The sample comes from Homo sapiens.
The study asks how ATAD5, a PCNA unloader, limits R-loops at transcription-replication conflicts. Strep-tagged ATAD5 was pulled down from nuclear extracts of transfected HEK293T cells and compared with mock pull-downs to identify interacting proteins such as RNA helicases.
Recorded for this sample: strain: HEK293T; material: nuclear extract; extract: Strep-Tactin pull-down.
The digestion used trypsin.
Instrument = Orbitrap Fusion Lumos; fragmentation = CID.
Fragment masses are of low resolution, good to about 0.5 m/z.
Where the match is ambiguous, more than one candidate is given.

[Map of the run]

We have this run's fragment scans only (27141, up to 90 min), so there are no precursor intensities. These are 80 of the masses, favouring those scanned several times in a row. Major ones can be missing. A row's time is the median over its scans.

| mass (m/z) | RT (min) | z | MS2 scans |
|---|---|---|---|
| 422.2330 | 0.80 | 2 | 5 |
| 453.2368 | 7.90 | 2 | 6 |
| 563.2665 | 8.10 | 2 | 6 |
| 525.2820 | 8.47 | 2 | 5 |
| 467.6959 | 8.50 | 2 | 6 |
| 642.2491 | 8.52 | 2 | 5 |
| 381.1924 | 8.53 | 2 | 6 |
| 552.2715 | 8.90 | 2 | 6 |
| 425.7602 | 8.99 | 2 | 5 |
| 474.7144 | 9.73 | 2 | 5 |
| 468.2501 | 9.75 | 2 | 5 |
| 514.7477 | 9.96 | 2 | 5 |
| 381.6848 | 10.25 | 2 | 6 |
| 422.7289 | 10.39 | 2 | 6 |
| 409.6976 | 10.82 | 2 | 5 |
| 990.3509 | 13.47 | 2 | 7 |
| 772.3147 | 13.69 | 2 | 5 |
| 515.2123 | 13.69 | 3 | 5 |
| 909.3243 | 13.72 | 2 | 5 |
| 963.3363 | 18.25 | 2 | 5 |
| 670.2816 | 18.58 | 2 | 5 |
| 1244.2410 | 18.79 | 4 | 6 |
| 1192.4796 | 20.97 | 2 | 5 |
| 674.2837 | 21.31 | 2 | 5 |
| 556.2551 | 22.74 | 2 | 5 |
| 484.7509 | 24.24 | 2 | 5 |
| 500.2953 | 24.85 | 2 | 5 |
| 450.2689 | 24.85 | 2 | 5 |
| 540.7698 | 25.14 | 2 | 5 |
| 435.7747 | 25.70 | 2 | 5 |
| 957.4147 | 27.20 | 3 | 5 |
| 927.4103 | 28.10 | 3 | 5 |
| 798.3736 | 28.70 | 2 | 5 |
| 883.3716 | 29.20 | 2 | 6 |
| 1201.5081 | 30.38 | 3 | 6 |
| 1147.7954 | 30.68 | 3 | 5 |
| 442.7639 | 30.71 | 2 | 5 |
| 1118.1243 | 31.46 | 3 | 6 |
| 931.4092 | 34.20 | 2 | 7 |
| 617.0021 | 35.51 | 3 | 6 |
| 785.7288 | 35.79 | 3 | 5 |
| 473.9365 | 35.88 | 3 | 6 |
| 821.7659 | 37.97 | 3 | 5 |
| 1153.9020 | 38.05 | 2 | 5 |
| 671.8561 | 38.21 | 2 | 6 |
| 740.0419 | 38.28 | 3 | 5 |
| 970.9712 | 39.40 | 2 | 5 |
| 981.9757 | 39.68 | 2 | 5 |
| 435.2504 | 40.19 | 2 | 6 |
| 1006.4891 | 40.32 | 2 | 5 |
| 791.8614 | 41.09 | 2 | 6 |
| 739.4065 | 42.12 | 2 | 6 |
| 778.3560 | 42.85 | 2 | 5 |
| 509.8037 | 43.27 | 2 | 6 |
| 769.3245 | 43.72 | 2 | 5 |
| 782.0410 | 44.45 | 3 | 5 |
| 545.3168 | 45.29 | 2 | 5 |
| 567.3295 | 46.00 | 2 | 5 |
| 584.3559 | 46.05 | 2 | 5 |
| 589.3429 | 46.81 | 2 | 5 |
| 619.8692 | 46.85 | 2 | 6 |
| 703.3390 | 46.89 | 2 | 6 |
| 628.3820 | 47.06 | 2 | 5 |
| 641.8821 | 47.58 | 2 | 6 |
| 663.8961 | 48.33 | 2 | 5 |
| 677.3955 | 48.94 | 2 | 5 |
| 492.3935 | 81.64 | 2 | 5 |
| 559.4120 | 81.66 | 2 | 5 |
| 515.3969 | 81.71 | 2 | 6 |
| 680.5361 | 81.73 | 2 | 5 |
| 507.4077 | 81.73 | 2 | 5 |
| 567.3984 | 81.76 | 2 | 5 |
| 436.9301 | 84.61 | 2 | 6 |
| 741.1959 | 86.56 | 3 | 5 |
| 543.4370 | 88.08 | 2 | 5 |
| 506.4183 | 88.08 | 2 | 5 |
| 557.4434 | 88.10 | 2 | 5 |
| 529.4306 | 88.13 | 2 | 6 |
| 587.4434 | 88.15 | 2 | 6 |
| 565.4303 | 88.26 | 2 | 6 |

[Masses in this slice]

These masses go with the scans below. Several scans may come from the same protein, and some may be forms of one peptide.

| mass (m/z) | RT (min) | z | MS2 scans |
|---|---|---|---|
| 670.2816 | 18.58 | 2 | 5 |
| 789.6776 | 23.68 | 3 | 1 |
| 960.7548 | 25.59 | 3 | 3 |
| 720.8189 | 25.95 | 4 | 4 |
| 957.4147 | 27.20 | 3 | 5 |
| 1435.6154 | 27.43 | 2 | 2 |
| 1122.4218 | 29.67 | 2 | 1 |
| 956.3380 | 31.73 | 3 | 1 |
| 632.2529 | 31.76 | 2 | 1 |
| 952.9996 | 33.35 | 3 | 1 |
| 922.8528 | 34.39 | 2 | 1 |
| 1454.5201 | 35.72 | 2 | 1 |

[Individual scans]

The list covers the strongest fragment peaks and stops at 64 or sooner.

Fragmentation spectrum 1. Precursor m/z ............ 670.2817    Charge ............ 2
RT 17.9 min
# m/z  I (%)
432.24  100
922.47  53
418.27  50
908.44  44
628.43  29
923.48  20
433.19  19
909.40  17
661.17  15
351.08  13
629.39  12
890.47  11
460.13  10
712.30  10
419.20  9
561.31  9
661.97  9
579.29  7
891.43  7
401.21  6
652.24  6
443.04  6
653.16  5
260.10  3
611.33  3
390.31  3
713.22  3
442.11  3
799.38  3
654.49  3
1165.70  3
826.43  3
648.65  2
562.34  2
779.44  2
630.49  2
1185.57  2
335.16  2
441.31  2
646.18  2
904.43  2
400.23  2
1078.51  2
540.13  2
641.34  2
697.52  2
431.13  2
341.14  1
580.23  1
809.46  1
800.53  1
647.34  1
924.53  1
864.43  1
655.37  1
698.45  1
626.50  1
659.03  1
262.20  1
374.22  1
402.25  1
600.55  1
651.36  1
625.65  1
Annotated peaks: 432.24 is y3 +PC(cam)R | 561.31 is y4 +E | 712.30 is y5 +C(triox) | 922.47 is y7 +PI | 418.27 is b3 +C(cam)TR | 628.43 is b5 +PI | 779.44 is b6 +C(triox) | 908.44 is b7 +E | 1165.70 is b9 +PC(cam) | 401.21 is b3-NH3 | 611.33 is b5-NH3 | 890.47 is b7-H2O | 390.31 is a3 | 661.17 is parent-H2O++ | 402.25 is b3-NH3 iso1 | 419.20 is b3 iso1 | 433.19 is y3 iso1 | 562.34 is y4 iso1 | 629.39 is b5 iso1 | 713.22 is y5 iso1 | 909.40 is b7 iso1 | 923.48 is y7 iso1
Candidates, best first: {"C(cam)TRPIC(triox)EPC(cam)R": 0.90}
Source protein: Keratin-associated protein 2-1 (KRTAP2-1, Q9BYU5) (or a close relative), a common contaminant

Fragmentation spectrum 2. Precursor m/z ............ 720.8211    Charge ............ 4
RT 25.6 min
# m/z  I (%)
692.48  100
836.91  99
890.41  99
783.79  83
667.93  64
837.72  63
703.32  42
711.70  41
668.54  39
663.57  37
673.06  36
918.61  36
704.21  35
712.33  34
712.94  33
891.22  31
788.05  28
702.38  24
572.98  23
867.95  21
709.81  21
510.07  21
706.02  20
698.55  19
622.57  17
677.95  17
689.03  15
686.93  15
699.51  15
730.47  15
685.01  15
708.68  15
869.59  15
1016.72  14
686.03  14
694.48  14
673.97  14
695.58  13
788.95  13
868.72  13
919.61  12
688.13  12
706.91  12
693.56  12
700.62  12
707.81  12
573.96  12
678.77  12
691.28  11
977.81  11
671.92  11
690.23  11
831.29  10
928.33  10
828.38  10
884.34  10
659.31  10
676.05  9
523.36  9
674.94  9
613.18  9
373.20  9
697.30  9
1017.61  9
Annotated peaks: 828.38 is y7 | 673.06 is y11++ | 788.05 is y13++ +Q(deam)T | 867.95 is y14++ +C(cam) | 918.61 is y15++ +T | 1016.72 is y17++ +PV | 836.91 is y20+++ +C(cam)C(cam)R | 890.41 is y21+++ +C(cam) | 373.20 is b3 +DPC(cam) | 523.36 is b8++ | 928.33 is b7-H2O
Candidates, best first: {"DPC(cam)C(cam)C(cam)RPVTC(cam)Q(deam)TTVC(cam)RPVTC(cam)VPR": 0.85, "something unlisted": 0.15}
Source protein: Keratin-associated protein 2-1 (KRTAP2-1, Q9BYU5) (or a close relative), a common contaminant

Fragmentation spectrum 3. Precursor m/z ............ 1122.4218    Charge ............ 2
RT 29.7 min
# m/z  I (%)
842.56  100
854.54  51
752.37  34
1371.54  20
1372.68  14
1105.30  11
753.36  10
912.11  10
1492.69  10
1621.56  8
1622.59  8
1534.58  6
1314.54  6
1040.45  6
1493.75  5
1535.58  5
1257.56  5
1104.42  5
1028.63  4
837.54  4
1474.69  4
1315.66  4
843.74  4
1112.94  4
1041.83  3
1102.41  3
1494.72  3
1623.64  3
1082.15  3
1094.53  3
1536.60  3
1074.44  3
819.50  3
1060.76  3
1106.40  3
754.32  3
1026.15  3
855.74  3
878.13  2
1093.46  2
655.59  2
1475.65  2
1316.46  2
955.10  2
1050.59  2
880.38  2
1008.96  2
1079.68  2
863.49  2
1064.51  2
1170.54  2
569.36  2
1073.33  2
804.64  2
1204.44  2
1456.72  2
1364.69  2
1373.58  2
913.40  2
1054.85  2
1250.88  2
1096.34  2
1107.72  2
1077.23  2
Annotated peaks: 752.37 is y5 | 880.38 is y6 +Q | 1040.45 is y7 +C(cam) | 1257.56 is y9 +GC(cam) | 1314.54 is y10 +G | 1371.54 is y11 +G | 1534.58 is y12 +Y | 1621.56 is y13 +S | 1364.69 is b13 | 1492.69 is b14 +Q | 1474.69 is b14-H2O | 753.36 is y5 iso1 | 1315.66 is y10 iso1 | 1372.68 is y11 iso1 | 1493.75 is b14 iso1 | 1535.58 is y12 iso1 | 1622.59 is y13 iso1
Candidates, best first: {"STFSSLSYGGGC(cam)C(cam)QPC(cam)C(cam)C(cam)R": 0.99}
Source protein: Keratin-associated protein 2-1 (KRTAP2-1, Q9BYU5) (or a close relative), a common contaminant

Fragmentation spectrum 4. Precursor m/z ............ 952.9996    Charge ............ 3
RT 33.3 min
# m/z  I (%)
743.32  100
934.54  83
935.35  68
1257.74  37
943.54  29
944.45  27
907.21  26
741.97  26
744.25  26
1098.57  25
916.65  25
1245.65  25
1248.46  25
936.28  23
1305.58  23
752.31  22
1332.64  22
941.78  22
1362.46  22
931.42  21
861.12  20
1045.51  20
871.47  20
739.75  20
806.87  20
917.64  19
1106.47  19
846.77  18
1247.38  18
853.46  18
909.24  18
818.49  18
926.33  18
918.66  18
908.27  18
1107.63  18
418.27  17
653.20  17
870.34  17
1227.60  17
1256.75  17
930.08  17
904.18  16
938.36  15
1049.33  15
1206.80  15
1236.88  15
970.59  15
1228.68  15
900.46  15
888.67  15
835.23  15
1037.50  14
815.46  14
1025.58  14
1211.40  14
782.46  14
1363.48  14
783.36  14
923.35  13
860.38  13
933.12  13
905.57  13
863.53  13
Annotated peaks: 743.32 is y5 | 871.47 is y6 +Q | 1248.46 is y9 +GC(cam)C(cam) | 1305.58 is y10 +G | 1362.46 is y11 +G | 806.87 is y13++ +SY | 863.53 is y14++ +L | 907.21 is y15++ +S | 1045.51 is b10 | 1245.65 is b12 +SL | 1332.64 is b13 +S | 1106.47 is b21++ | 1227.60 is b12-H2O | 744.25 is y5 iso1 | 1228.68 is b12-H2O iso1 | 1363.48 is y11 iso1
Candidates, best first: {"TGSC(cam)C(cam)GSTFSSLSYGGGC(cam)C(cam)QPC(triox)C(cam)C(cam)R": 0.40, "something unlisted": 0.60}
Source protein: Keratin-associated protein 2-1 (KRTAP2-1, Q9BYU5) (or a close relative), a common contaminant, if the peptide is right

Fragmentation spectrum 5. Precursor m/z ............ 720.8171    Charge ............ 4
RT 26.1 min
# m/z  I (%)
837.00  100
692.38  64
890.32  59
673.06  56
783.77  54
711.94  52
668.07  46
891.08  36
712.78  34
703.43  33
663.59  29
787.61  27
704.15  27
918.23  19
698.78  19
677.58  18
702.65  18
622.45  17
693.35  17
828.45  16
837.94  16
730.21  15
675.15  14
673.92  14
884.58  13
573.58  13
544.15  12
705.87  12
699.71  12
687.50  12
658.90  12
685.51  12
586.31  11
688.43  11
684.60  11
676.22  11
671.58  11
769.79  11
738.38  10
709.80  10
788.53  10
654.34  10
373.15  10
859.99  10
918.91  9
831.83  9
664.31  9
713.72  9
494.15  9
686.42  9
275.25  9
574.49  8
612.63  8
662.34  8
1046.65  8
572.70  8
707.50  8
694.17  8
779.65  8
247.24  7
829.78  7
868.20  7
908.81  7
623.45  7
The same precursor as scan 2. A modification may sit on another residue here, which would move the fragments between the two sites. Shared peaks include that scan's b3, y7, y11++, y13++, y15++, y20+++ and y21+++.
Annotated peaks: 828.45 is y7 | 622.45 is y10++ +VC(cam)R | 673.06 is y11++ +T | 787.61 is y13++ +QT | 918.23 is y15++ +TC(cam) | 730.21 is y18+++ +R(cit)PV | 783.77 is y19+++ +C(cam) | 837.00 is y20+++ +C(cam) | 890.32 is y21+++ +C(cam) | 373.15 is b3 +DPC(cam) | 654.34 is b10++ | 908.81 is y15-H2O++ | 675.15 is b5-H2O | 859.99 is b14-H2O++
Candidates, best first: {"DPC(cam)C(cam)C(cam)R(cit)PVTC(cam)QTTVC(cam)RPVTC(cam)VPR": 0.55, "DPC(cam)C(cam)C(cam)RPVTC(cam)Q(deam)TTVC(cam)RPVTC(cam)VPR": 0.30, "something unlisted": 0.15}
Source protein: Keratin-associated protein 2-1 (KRTAP2-1, Q9BYU5) (or a close relative), a common contaminant

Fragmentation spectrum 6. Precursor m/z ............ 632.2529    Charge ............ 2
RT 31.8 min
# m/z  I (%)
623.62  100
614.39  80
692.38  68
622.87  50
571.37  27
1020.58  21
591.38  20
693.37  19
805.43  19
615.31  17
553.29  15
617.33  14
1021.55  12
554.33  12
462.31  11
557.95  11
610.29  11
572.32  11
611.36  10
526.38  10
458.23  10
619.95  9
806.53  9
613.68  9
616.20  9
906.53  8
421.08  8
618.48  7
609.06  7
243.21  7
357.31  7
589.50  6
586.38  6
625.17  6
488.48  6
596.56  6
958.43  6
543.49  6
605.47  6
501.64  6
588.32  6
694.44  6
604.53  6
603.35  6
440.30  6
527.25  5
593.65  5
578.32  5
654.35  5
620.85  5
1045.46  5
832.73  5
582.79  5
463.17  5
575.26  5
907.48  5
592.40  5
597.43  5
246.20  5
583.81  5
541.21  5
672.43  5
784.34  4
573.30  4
Annotated peaks: 246.20 is b3 +TGS | 958.43 is b9 | 1045.46 is b10 +S | 692.38 is b7-H2O | 623.62 is parent-H2O++ | 693.37 is b7-H2O iso1
Candidates, best first: {"TGSC(cam)C(cam)GSTFSSL": 0.40, "something unlisted": 0.60}
Source protein: Keratin-associated protein 2-1 (KRTAP2-1, Q9BYU5) (or a close relative), a common contaminant, if the peptide is right

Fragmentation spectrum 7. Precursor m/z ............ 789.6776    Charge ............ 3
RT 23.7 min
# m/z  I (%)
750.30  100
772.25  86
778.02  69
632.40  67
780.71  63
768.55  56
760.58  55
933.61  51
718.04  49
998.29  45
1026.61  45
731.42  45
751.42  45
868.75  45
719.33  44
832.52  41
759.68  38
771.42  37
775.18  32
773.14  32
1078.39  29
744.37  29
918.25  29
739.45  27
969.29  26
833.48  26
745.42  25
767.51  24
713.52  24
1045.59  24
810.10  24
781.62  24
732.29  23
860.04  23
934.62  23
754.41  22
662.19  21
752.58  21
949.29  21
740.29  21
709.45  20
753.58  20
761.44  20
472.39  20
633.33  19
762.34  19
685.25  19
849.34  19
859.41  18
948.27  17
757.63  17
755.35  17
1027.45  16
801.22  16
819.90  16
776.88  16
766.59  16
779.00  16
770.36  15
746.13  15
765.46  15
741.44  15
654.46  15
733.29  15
Annotated peaks: 472.39 is y4 | 632.40 is y5 +C(cam) | 731.42 is y6 +V | 832.52 is y7 +T | 933.61 is y8 +T | 662.19 is y11++ +TC(cam)Q | 918.25 is y15++ | 998.29 is y16++ +C(cam) | 1078.39 is y17++ +C(cam) | 719.33 is y17+++ | 849.34 is b6 | 1045.59 is b8 +PV | 718.04 is b11++ +TC(cam)Q | 768.55 is b12++ +T | 868.75 is b14++ +TV | 1026.61 is b16++ +C(cam)R | 750.30 is b18+++ +PV | 633.33 is y5 iso1 | 732.29 is y6 iso1 | 833.48 is y7 iso1 | 934.62 is y8 iso1
Candidates, best first: {"DPC(cam)C(cam)C(cam)RPVTC(cam)QTTVC(cam)RPVT": 0.99}
Source protein: Keratin-associated protein 2-1 (KRTAP2-1, Q9BYU5) (or a close relative), a common contaminant

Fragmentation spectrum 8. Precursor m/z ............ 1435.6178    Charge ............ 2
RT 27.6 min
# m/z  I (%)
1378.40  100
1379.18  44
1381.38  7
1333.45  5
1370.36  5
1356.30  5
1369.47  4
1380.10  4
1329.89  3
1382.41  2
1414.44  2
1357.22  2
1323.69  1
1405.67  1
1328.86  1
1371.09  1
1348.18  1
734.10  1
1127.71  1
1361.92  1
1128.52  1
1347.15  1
Annotated peaks: 1329.89 is y21++ | 1378.40 is y22++ +P
Candidates, best first: {"DPC(cam)C(cam)C(cam)RPVTC(triox)QTTVC(cam)RPVTC(cam)VPR": 0.30, "something unlisted": 0.70}
Source protein: Keratin-associated protein 2-1 (KRTAP2-1, Q9BYU5) (or a close relative), a common contaminant, if the peptide is right

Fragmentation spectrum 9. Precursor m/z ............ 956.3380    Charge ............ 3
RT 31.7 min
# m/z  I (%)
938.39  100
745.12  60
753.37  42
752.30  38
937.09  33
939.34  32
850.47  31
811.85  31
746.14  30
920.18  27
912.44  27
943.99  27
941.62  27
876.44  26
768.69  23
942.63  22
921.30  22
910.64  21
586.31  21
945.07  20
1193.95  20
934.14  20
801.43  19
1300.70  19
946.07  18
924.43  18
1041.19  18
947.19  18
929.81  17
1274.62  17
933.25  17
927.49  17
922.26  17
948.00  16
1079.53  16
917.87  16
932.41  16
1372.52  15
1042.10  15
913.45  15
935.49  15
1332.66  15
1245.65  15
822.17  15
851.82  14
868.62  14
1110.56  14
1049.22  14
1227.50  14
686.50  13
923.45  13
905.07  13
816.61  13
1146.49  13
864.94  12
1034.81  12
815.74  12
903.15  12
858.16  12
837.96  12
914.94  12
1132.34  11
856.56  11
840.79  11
Annotated peaks: 752.30 is y5 | 1041.19 is y7 +C(cam)Q(deam) | 1372.52 is y11 | 811.85 is y13++ +SY | 868.62 is y14++ +L | 1079.53 is y18++ | 1132.34 is b11 | 1332.66 is b13 +LS | 1042.10 is y7 iso1
Candidates, best first: {"TGSC(cam)C(cam)GSTFSSLSYGGGC(cam)C(cam)Q(deam)PC(cam)C(cam)C(cam)R": 0.65, "something unlisted": 0.35}
Source protein: Keratin-associated protein 2-1 (KRTAP2-1, Q9BYU5) (or a close relative), a common contaminant, if the peptide is right

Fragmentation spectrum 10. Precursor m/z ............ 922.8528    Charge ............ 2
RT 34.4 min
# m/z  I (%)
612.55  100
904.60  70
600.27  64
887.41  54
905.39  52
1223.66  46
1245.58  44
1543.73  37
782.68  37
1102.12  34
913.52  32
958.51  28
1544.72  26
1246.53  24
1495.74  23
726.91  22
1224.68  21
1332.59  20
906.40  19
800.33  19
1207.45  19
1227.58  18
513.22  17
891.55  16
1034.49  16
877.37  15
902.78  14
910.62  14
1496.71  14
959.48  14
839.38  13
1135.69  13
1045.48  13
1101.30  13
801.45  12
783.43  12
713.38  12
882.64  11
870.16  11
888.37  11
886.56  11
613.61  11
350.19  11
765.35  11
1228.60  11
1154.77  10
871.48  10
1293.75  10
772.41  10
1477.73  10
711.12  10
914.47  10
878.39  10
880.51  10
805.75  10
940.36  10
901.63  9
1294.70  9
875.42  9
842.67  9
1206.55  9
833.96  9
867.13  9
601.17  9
Annotated peaks: 350.19 is y4 | 513.22 is y5 +Y | 600.27 is y6 +S | 713.38 is y7 +L | 800.33 is y8 +S | 887.41 is y9 +S | 1034.49 is y10 +F | 958.51 is b9 | 1045.48 is b10 +S | 1245.58 is b12 +SL | 1332.59 is b13 +S | 1495.74 is b14 +Y | 940.36 is b9-H2O | 1227.58 is b12-H2O | 913.52 is parent-H2O++ | 601.17 is y6 iso1 | 801.45 is y8 iso1 | 888.37 is y9 iso1 | 959.48 is b9 iso1 | 1228.60 is b12-H2O iso1 | 1246.53 is b12 iso1 | 1496.71 is b14 iso1
Candidates, best first: {"TGSC(cam)C(cam)GSTFSSLSYGGGC(cam)": 0.90}
Source protein: Keratin-associated protein 2-1 (KRTAP2-1, Q9BYU5) (or a close relative), a common contaminant

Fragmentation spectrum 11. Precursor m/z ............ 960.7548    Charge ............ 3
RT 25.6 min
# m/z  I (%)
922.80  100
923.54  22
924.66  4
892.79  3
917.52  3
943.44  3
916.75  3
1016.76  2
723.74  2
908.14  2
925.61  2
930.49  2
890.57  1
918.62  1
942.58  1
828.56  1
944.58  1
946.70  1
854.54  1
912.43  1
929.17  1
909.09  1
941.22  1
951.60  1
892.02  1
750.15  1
Annotated peaks: 1016.76 is y17++ | 922.80 is y22+++
Candidates, best first: {"DPC(cam)C(cam)C(cam)RPVTC(cam)Q(deam)TTVC(cam)RPVTC(cam)VPR": 0.40, "DPC(cam)C(cam)C(cam)RPVTC(cam)QTTVC(cam)R(cit)PVTC(cam)VPR": 0.05, "something unlisted": 0.55}
Source protein: Keratin-associated protein 2-1 (KRTAP2-1, Q9BYU5) (or a close relative), a common contaminant, if the peptide is right

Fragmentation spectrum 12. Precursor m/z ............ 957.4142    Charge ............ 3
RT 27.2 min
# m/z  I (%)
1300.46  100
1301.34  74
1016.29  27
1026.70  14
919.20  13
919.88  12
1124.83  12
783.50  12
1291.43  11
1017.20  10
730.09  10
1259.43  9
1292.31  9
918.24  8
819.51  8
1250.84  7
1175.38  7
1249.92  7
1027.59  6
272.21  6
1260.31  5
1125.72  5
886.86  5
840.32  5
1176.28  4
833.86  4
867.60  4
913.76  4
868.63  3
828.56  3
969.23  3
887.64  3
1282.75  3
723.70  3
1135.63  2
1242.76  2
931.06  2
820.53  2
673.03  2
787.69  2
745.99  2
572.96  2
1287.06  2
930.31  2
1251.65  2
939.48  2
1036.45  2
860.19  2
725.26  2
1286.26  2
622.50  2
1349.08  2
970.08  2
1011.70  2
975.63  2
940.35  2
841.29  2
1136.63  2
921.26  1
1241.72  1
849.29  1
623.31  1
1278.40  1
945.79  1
Annotated peaks: 272.21 is y2 +PR | 819.51 is y7 | 1135.63 is y9 +C(cam)R | 886.86 is y21+++ | 919.20 is y22+++ +P | 1026.70 is b16++ | 1124.83 is b18++ +PV | 1250.84 is b20++ +TC(triox) | 1300.46 is b21++ +V | 918.24 is a7 | 1291.43 is b21-H2O++ or b21-NH3++ | 820.53 is y7 iso1 | 1136.63 is y9 iso1
Candidates, best first: {"DPC(cam)C(cam)C(cam)RPVTC(cam)QTTVC(cam)RPVTC(triox)VPR": 0.40, "something unlisted": 0.60}
Source protein: Keratin-associated protein 2-1 (KRTAP2-1, Q9BYU5) (or a close relative), a common contaminant, if the peptide is right

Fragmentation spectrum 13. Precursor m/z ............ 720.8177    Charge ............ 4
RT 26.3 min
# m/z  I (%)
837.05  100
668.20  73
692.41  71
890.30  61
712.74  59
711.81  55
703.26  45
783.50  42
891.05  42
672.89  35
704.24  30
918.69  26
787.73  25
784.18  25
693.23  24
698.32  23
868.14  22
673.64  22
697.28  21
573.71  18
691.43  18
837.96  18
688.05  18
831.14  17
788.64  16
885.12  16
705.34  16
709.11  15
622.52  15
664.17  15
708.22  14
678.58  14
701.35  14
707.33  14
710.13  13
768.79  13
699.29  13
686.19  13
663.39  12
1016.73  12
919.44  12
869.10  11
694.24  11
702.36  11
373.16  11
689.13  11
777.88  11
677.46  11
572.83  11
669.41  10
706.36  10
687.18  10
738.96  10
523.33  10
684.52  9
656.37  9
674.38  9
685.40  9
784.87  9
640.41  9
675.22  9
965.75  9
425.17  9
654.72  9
The same precursor as scan 2. Shared peaks include that scan's b3, b8++, y11++, y14++, y15++, y17++, y20+++ and y21+++.
Annotated peaks: 672.89 is y11++ | 868.14 is y14++ +C(cam)Q(deam)T | 918.69 is y15++ +T | 1016.73 is y17++ +PV | 783.50 is y19+++ +C(cam)R | 837.05 is y20+++ +C(cam) | 890.30 is y21+++ +C(cam) | 373.16 is b3 +DPC(cam) | 425.17 is b6++ +C(cam)C(cam)R | 523.33 is b8++ +PV | 768.79 is b12++
Candidates, best first: {"DPC(cam)C(cam)C(cam)RPVTC(cam)Q(deam)TTVC(cam)RPVTC(cam)VPR": 0.85, "something unlisted": 0.15}
Source protein: Keratin-associated protein 2-1 (KRTAP2-1, Q9BYU5) (or a close relative), a common contaminant

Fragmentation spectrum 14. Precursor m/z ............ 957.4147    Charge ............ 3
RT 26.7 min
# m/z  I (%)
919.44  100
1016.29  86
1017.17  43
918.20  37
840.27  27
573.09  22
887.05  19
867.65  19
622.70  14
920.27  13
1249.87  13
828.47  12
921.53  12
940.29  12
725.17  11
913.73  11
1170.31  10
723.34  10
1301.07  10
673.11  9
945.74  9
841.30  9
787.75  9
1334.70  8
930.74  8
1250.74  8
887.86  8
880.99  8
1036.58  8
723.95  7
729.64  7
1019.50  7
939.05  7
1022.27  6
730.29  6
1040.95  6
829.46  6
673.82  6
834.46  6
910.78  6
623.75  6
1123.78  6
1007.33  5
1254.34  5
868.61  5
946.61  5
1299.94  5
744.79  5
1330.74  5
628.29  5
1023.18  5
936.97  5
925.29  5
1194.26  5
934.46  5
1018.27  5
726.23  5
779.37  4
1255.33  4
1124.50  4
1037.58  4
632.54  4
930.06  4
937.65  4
Against scan 13, the neutral mass is about 10.02 Da lighter. Recurring here: scan 13's y11++, y14++, y15++ and y17++. Shifted by that mass, divided by the ion's charge: that scan's y21+++ to 887.05.
Annotated peaks: 828.47 is y7 | 673.11 is y11++ | 723.34 is y12++ +T | 787.75 is y13++ +Q | 867.65 is y14++ +C(cam) | 918.20 is y15++ +T | 1016.29 is y17++ +PV | 1249.87 is y20++ +C(triox)C(cam)R | 887.05 is y21+++ +C(cam) | 919.44 is y22+++ +P | 840.27 is b6 | 1170.31 is b19++ | 829.46 is y7 iso1 | 841.30 is b6 iso1
Candidates, best first: {"DPC(cam)C(triox)C(cam)RPVTC(cam)QTTVC(cam)RPVTC(cam)VPR": 0.85, "something unlisted": 0.15}
Source protein: Keratin-associated protein 2-1 (KRTAP2-1, Q9BYU5) (or a close relative), a common contaminant

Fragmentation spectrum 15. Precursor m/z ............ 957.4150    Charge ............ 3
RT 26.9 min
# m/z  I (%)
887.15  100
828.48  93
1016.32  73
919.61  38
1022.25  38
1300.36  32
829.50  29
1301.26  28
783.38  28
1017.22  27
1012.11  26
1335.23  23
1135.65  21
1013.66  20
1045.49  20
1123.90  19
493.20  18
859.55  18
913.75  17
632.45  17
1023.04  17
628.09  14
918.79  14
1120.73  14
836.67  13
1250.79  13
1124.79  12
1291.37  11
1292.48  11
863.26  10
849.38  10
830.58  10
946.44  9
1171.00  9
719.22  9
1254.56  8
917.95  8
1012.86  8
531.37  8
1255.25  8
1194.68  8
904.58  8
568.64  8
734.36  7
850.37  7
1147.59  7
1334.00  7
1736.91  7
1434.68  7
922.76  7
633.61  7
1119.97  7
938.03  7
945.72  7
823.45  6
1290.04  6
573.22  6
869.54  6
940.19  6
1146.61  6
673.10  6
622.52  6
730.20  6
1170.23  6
Against scan 13, this peptide measures about 10.02 Da lighter. Moved by the same mass, divided by the ion's charge: scan 13's y14++ to 863.26, y15++ to 913.75, y21+++ to 887.15.
Annotated peaks: 531.37 is y4 | 632.45 is y5 +T | 828.48 is y7 +PV | 1135.65 is y9 +C(triox)R | 719.22 is y12++ +TTV | 783.38 is y13++ +Q | 863.26 is y14++ +C(cam) | 913.75 is y15++ +T | 887.15 is y21+++ | 849.38 is b6 | 946.44 is b7 +P | 1045.49 is b8 +V | 1146.61 is b9 +T | 1434.68 is b11 +C(cam)Q | 1022.25 is b16++ | 1119.97 is b18++ +PV | 1250.79 is b20++ +TC(cam) | 1300.36 is b21++ +V | 904.58 is y15-H2O++ | 859.55 is b14-H2O++ | 633.61 is y5 iso1 | 829.50 is y7 iso1
Candidates, best first: {"DPC(cam)C(cam)C(cam)RPVTC(cam)QTTVC(triox)RPVTC(cam)VPR": 0.85, "something unlisted": 0.15}
Source protein: Keratin-associated protein 2-1 (KRTAP2-1, Q9BYU5) (or a close relative), a common contaminant

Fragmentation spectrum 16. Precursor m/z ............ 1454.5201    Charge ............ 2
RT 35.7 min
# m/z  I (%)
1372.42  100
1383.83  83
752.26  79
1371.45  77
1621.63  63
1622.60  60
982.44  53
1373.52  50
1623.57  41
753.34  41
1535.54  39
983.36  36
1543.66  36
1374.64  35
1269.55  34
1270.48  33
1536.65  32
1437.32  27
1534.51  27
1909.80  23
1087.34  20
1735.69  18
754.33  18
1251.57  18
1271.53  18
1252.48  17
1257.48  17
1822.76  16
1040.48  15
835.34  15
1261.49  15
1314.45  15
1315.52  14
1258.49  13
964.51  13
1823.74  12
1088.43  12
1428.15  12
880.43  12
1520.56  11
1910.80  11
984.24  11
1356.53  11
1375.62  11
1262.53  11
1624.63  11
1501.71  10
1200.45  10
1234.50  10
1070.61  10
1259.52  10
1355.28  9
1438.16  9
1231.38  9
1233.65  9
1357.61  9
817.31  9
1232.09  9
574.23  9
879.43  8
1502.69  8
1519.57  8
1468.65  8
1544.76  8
Against scan 3, this peptide measures about 664.20 Da heavier. The peaks in common include scan 3's y6, y7, y9, y10, y11, y12 and y13.
Annotated peaks: 880.43 is y6 | 1040.48 is y7 +C(cam) | 1200.45 is y8 +C(cam) | 1257.48 is y9 +G | 1314.45 is y10 +G | 1371.45 is y11 +G | 1534.51 is y12 +Y | 1621.63 is y13 +S | 1087.34 is b10 | 835.34 is b8-H2O | 982.44 is b9-H2O | 1269.55 is b12-H2O | 1356.53 is b13-H2O | 1519.57 is b14-H2O | 752.26 is y5 or b7 | 983.36 is b9-H2O iso1 | 1088.43 is b10 iso1 | 1258.49 is y9 iso1 | 1270.48 is b12-H2O iso1 | 1315.52 is y10 iso1 | 1357.61 is b13-H2O iso1 | 1622.60 is y13 iso1
Candidates, best first: {"(ac)-TGSC(cam)C(cam)GSTFSSLSYGGGC(cam)C(cam)QPC(cam)C(cam)C(cam)R": 0.90}
Source protein: Keratin-associated protein 2-1 (KRTAP2-1, Q9BYU5) (or a close relative), a common contaminant

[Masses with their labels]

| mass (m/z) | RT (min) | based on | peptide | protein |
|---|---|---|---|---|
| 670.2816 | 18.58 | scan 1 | C(cam)TRPIC(triox)EPC(cam)R | KRTAP2-1 (or a close relative), a contaminant |
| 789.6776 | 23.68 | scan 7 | DPC(cam)C(cam)C(cam)RPVTC(cam)QTTVC(cam)RPVT | KRTAP2-1 (or a close relative), a contaminant |
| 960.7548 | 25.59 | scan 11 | DPC(cam)C(cam)C(cam)RPVTC(cam)Q(deam)TTVC(cam)RPVTC(cam)VPR (only a guess) | KRTAP2-1 (or a close relative), a contaminant, if the peptide is right |
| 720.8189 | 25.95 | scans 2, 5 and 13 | DPC(cam)C(cam)C(cam)RPVTC(cam)Q(deam)TTVC(cam)RPVTC(cam)VPR | KRTAP2-1 (or a close relative), a contaminant |
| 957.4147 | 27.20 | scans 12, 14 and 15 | DPC(cam)C(triox)C(cam)RPVTC(cam)QTTVC(cam)RPVTC(cam)VPR | KRTAP2-1 (or a close relative), a contaminant |
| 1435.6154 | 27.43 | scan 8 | DPC(cam)C(cam)C(cam)RPVTC(triox)QTTVC(cam)RPVTC(cam)VPR (only a guess) | KRTAP2-1 (or a close relative), a contaminant, if the peptide is right |
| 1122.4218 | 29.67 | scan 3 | STFSSLSYGGGC(cam)C(cam)QPC(cam)C(cam)C(cam)R | KRTAP2-1 (or a close relative), a contaminant |
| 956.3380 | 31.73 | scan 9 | TGSC(cam)C(cam)GSTFSSLSYGGGC(cam)C(cam)Q(deam)PC(cam)C(cam)C(cam)R (uncertain) | KRTAP2-1 (or a close relative), a contaminant, if the peptide is right |
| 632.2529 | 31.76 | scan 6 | TGSC(cam)C(cam)GSTFSSL (only a guess) | KRTAP2-1 (or a close relative), a contaminant, if the peptide is right |
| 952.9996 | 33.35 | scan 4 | TGSC(cam)C(cam)GSTFSSLSYGGGC(cam)C(cam)QPC(triox)C(cam)C(cam)R (only a guess) | KRTAP2-1 (or a close relative), a contaminant, if the peptide is right |
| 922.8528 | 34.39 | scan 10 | TGSC(cam)C(cam)GSTFSSLSYGGGC(cam) | KRTAP2-1 (or a close relative), a contaminant |
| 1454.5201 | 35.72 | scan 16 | (ac)-TGSC(cam)C(cam)GSTFSSLSYGGGC(cam)C(cam)QPC(cam)C(cam)C(cam)R | KRTAP2-1 (or a close relative), a contaminant |

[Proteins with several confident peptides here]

- Scans 1, 2, 3, 5, 7, 10, 13, 14, 15 and 16: 6 peptides of Keratin-associated protein 2-1 (KRTAP2-1, Q9BYU5), a common contaminant. These scans cover residues 2-59 of its 128 residues. Each could also come from a close relative. Scans 4, 6, 8, 9, 11 and 12 may belong here too.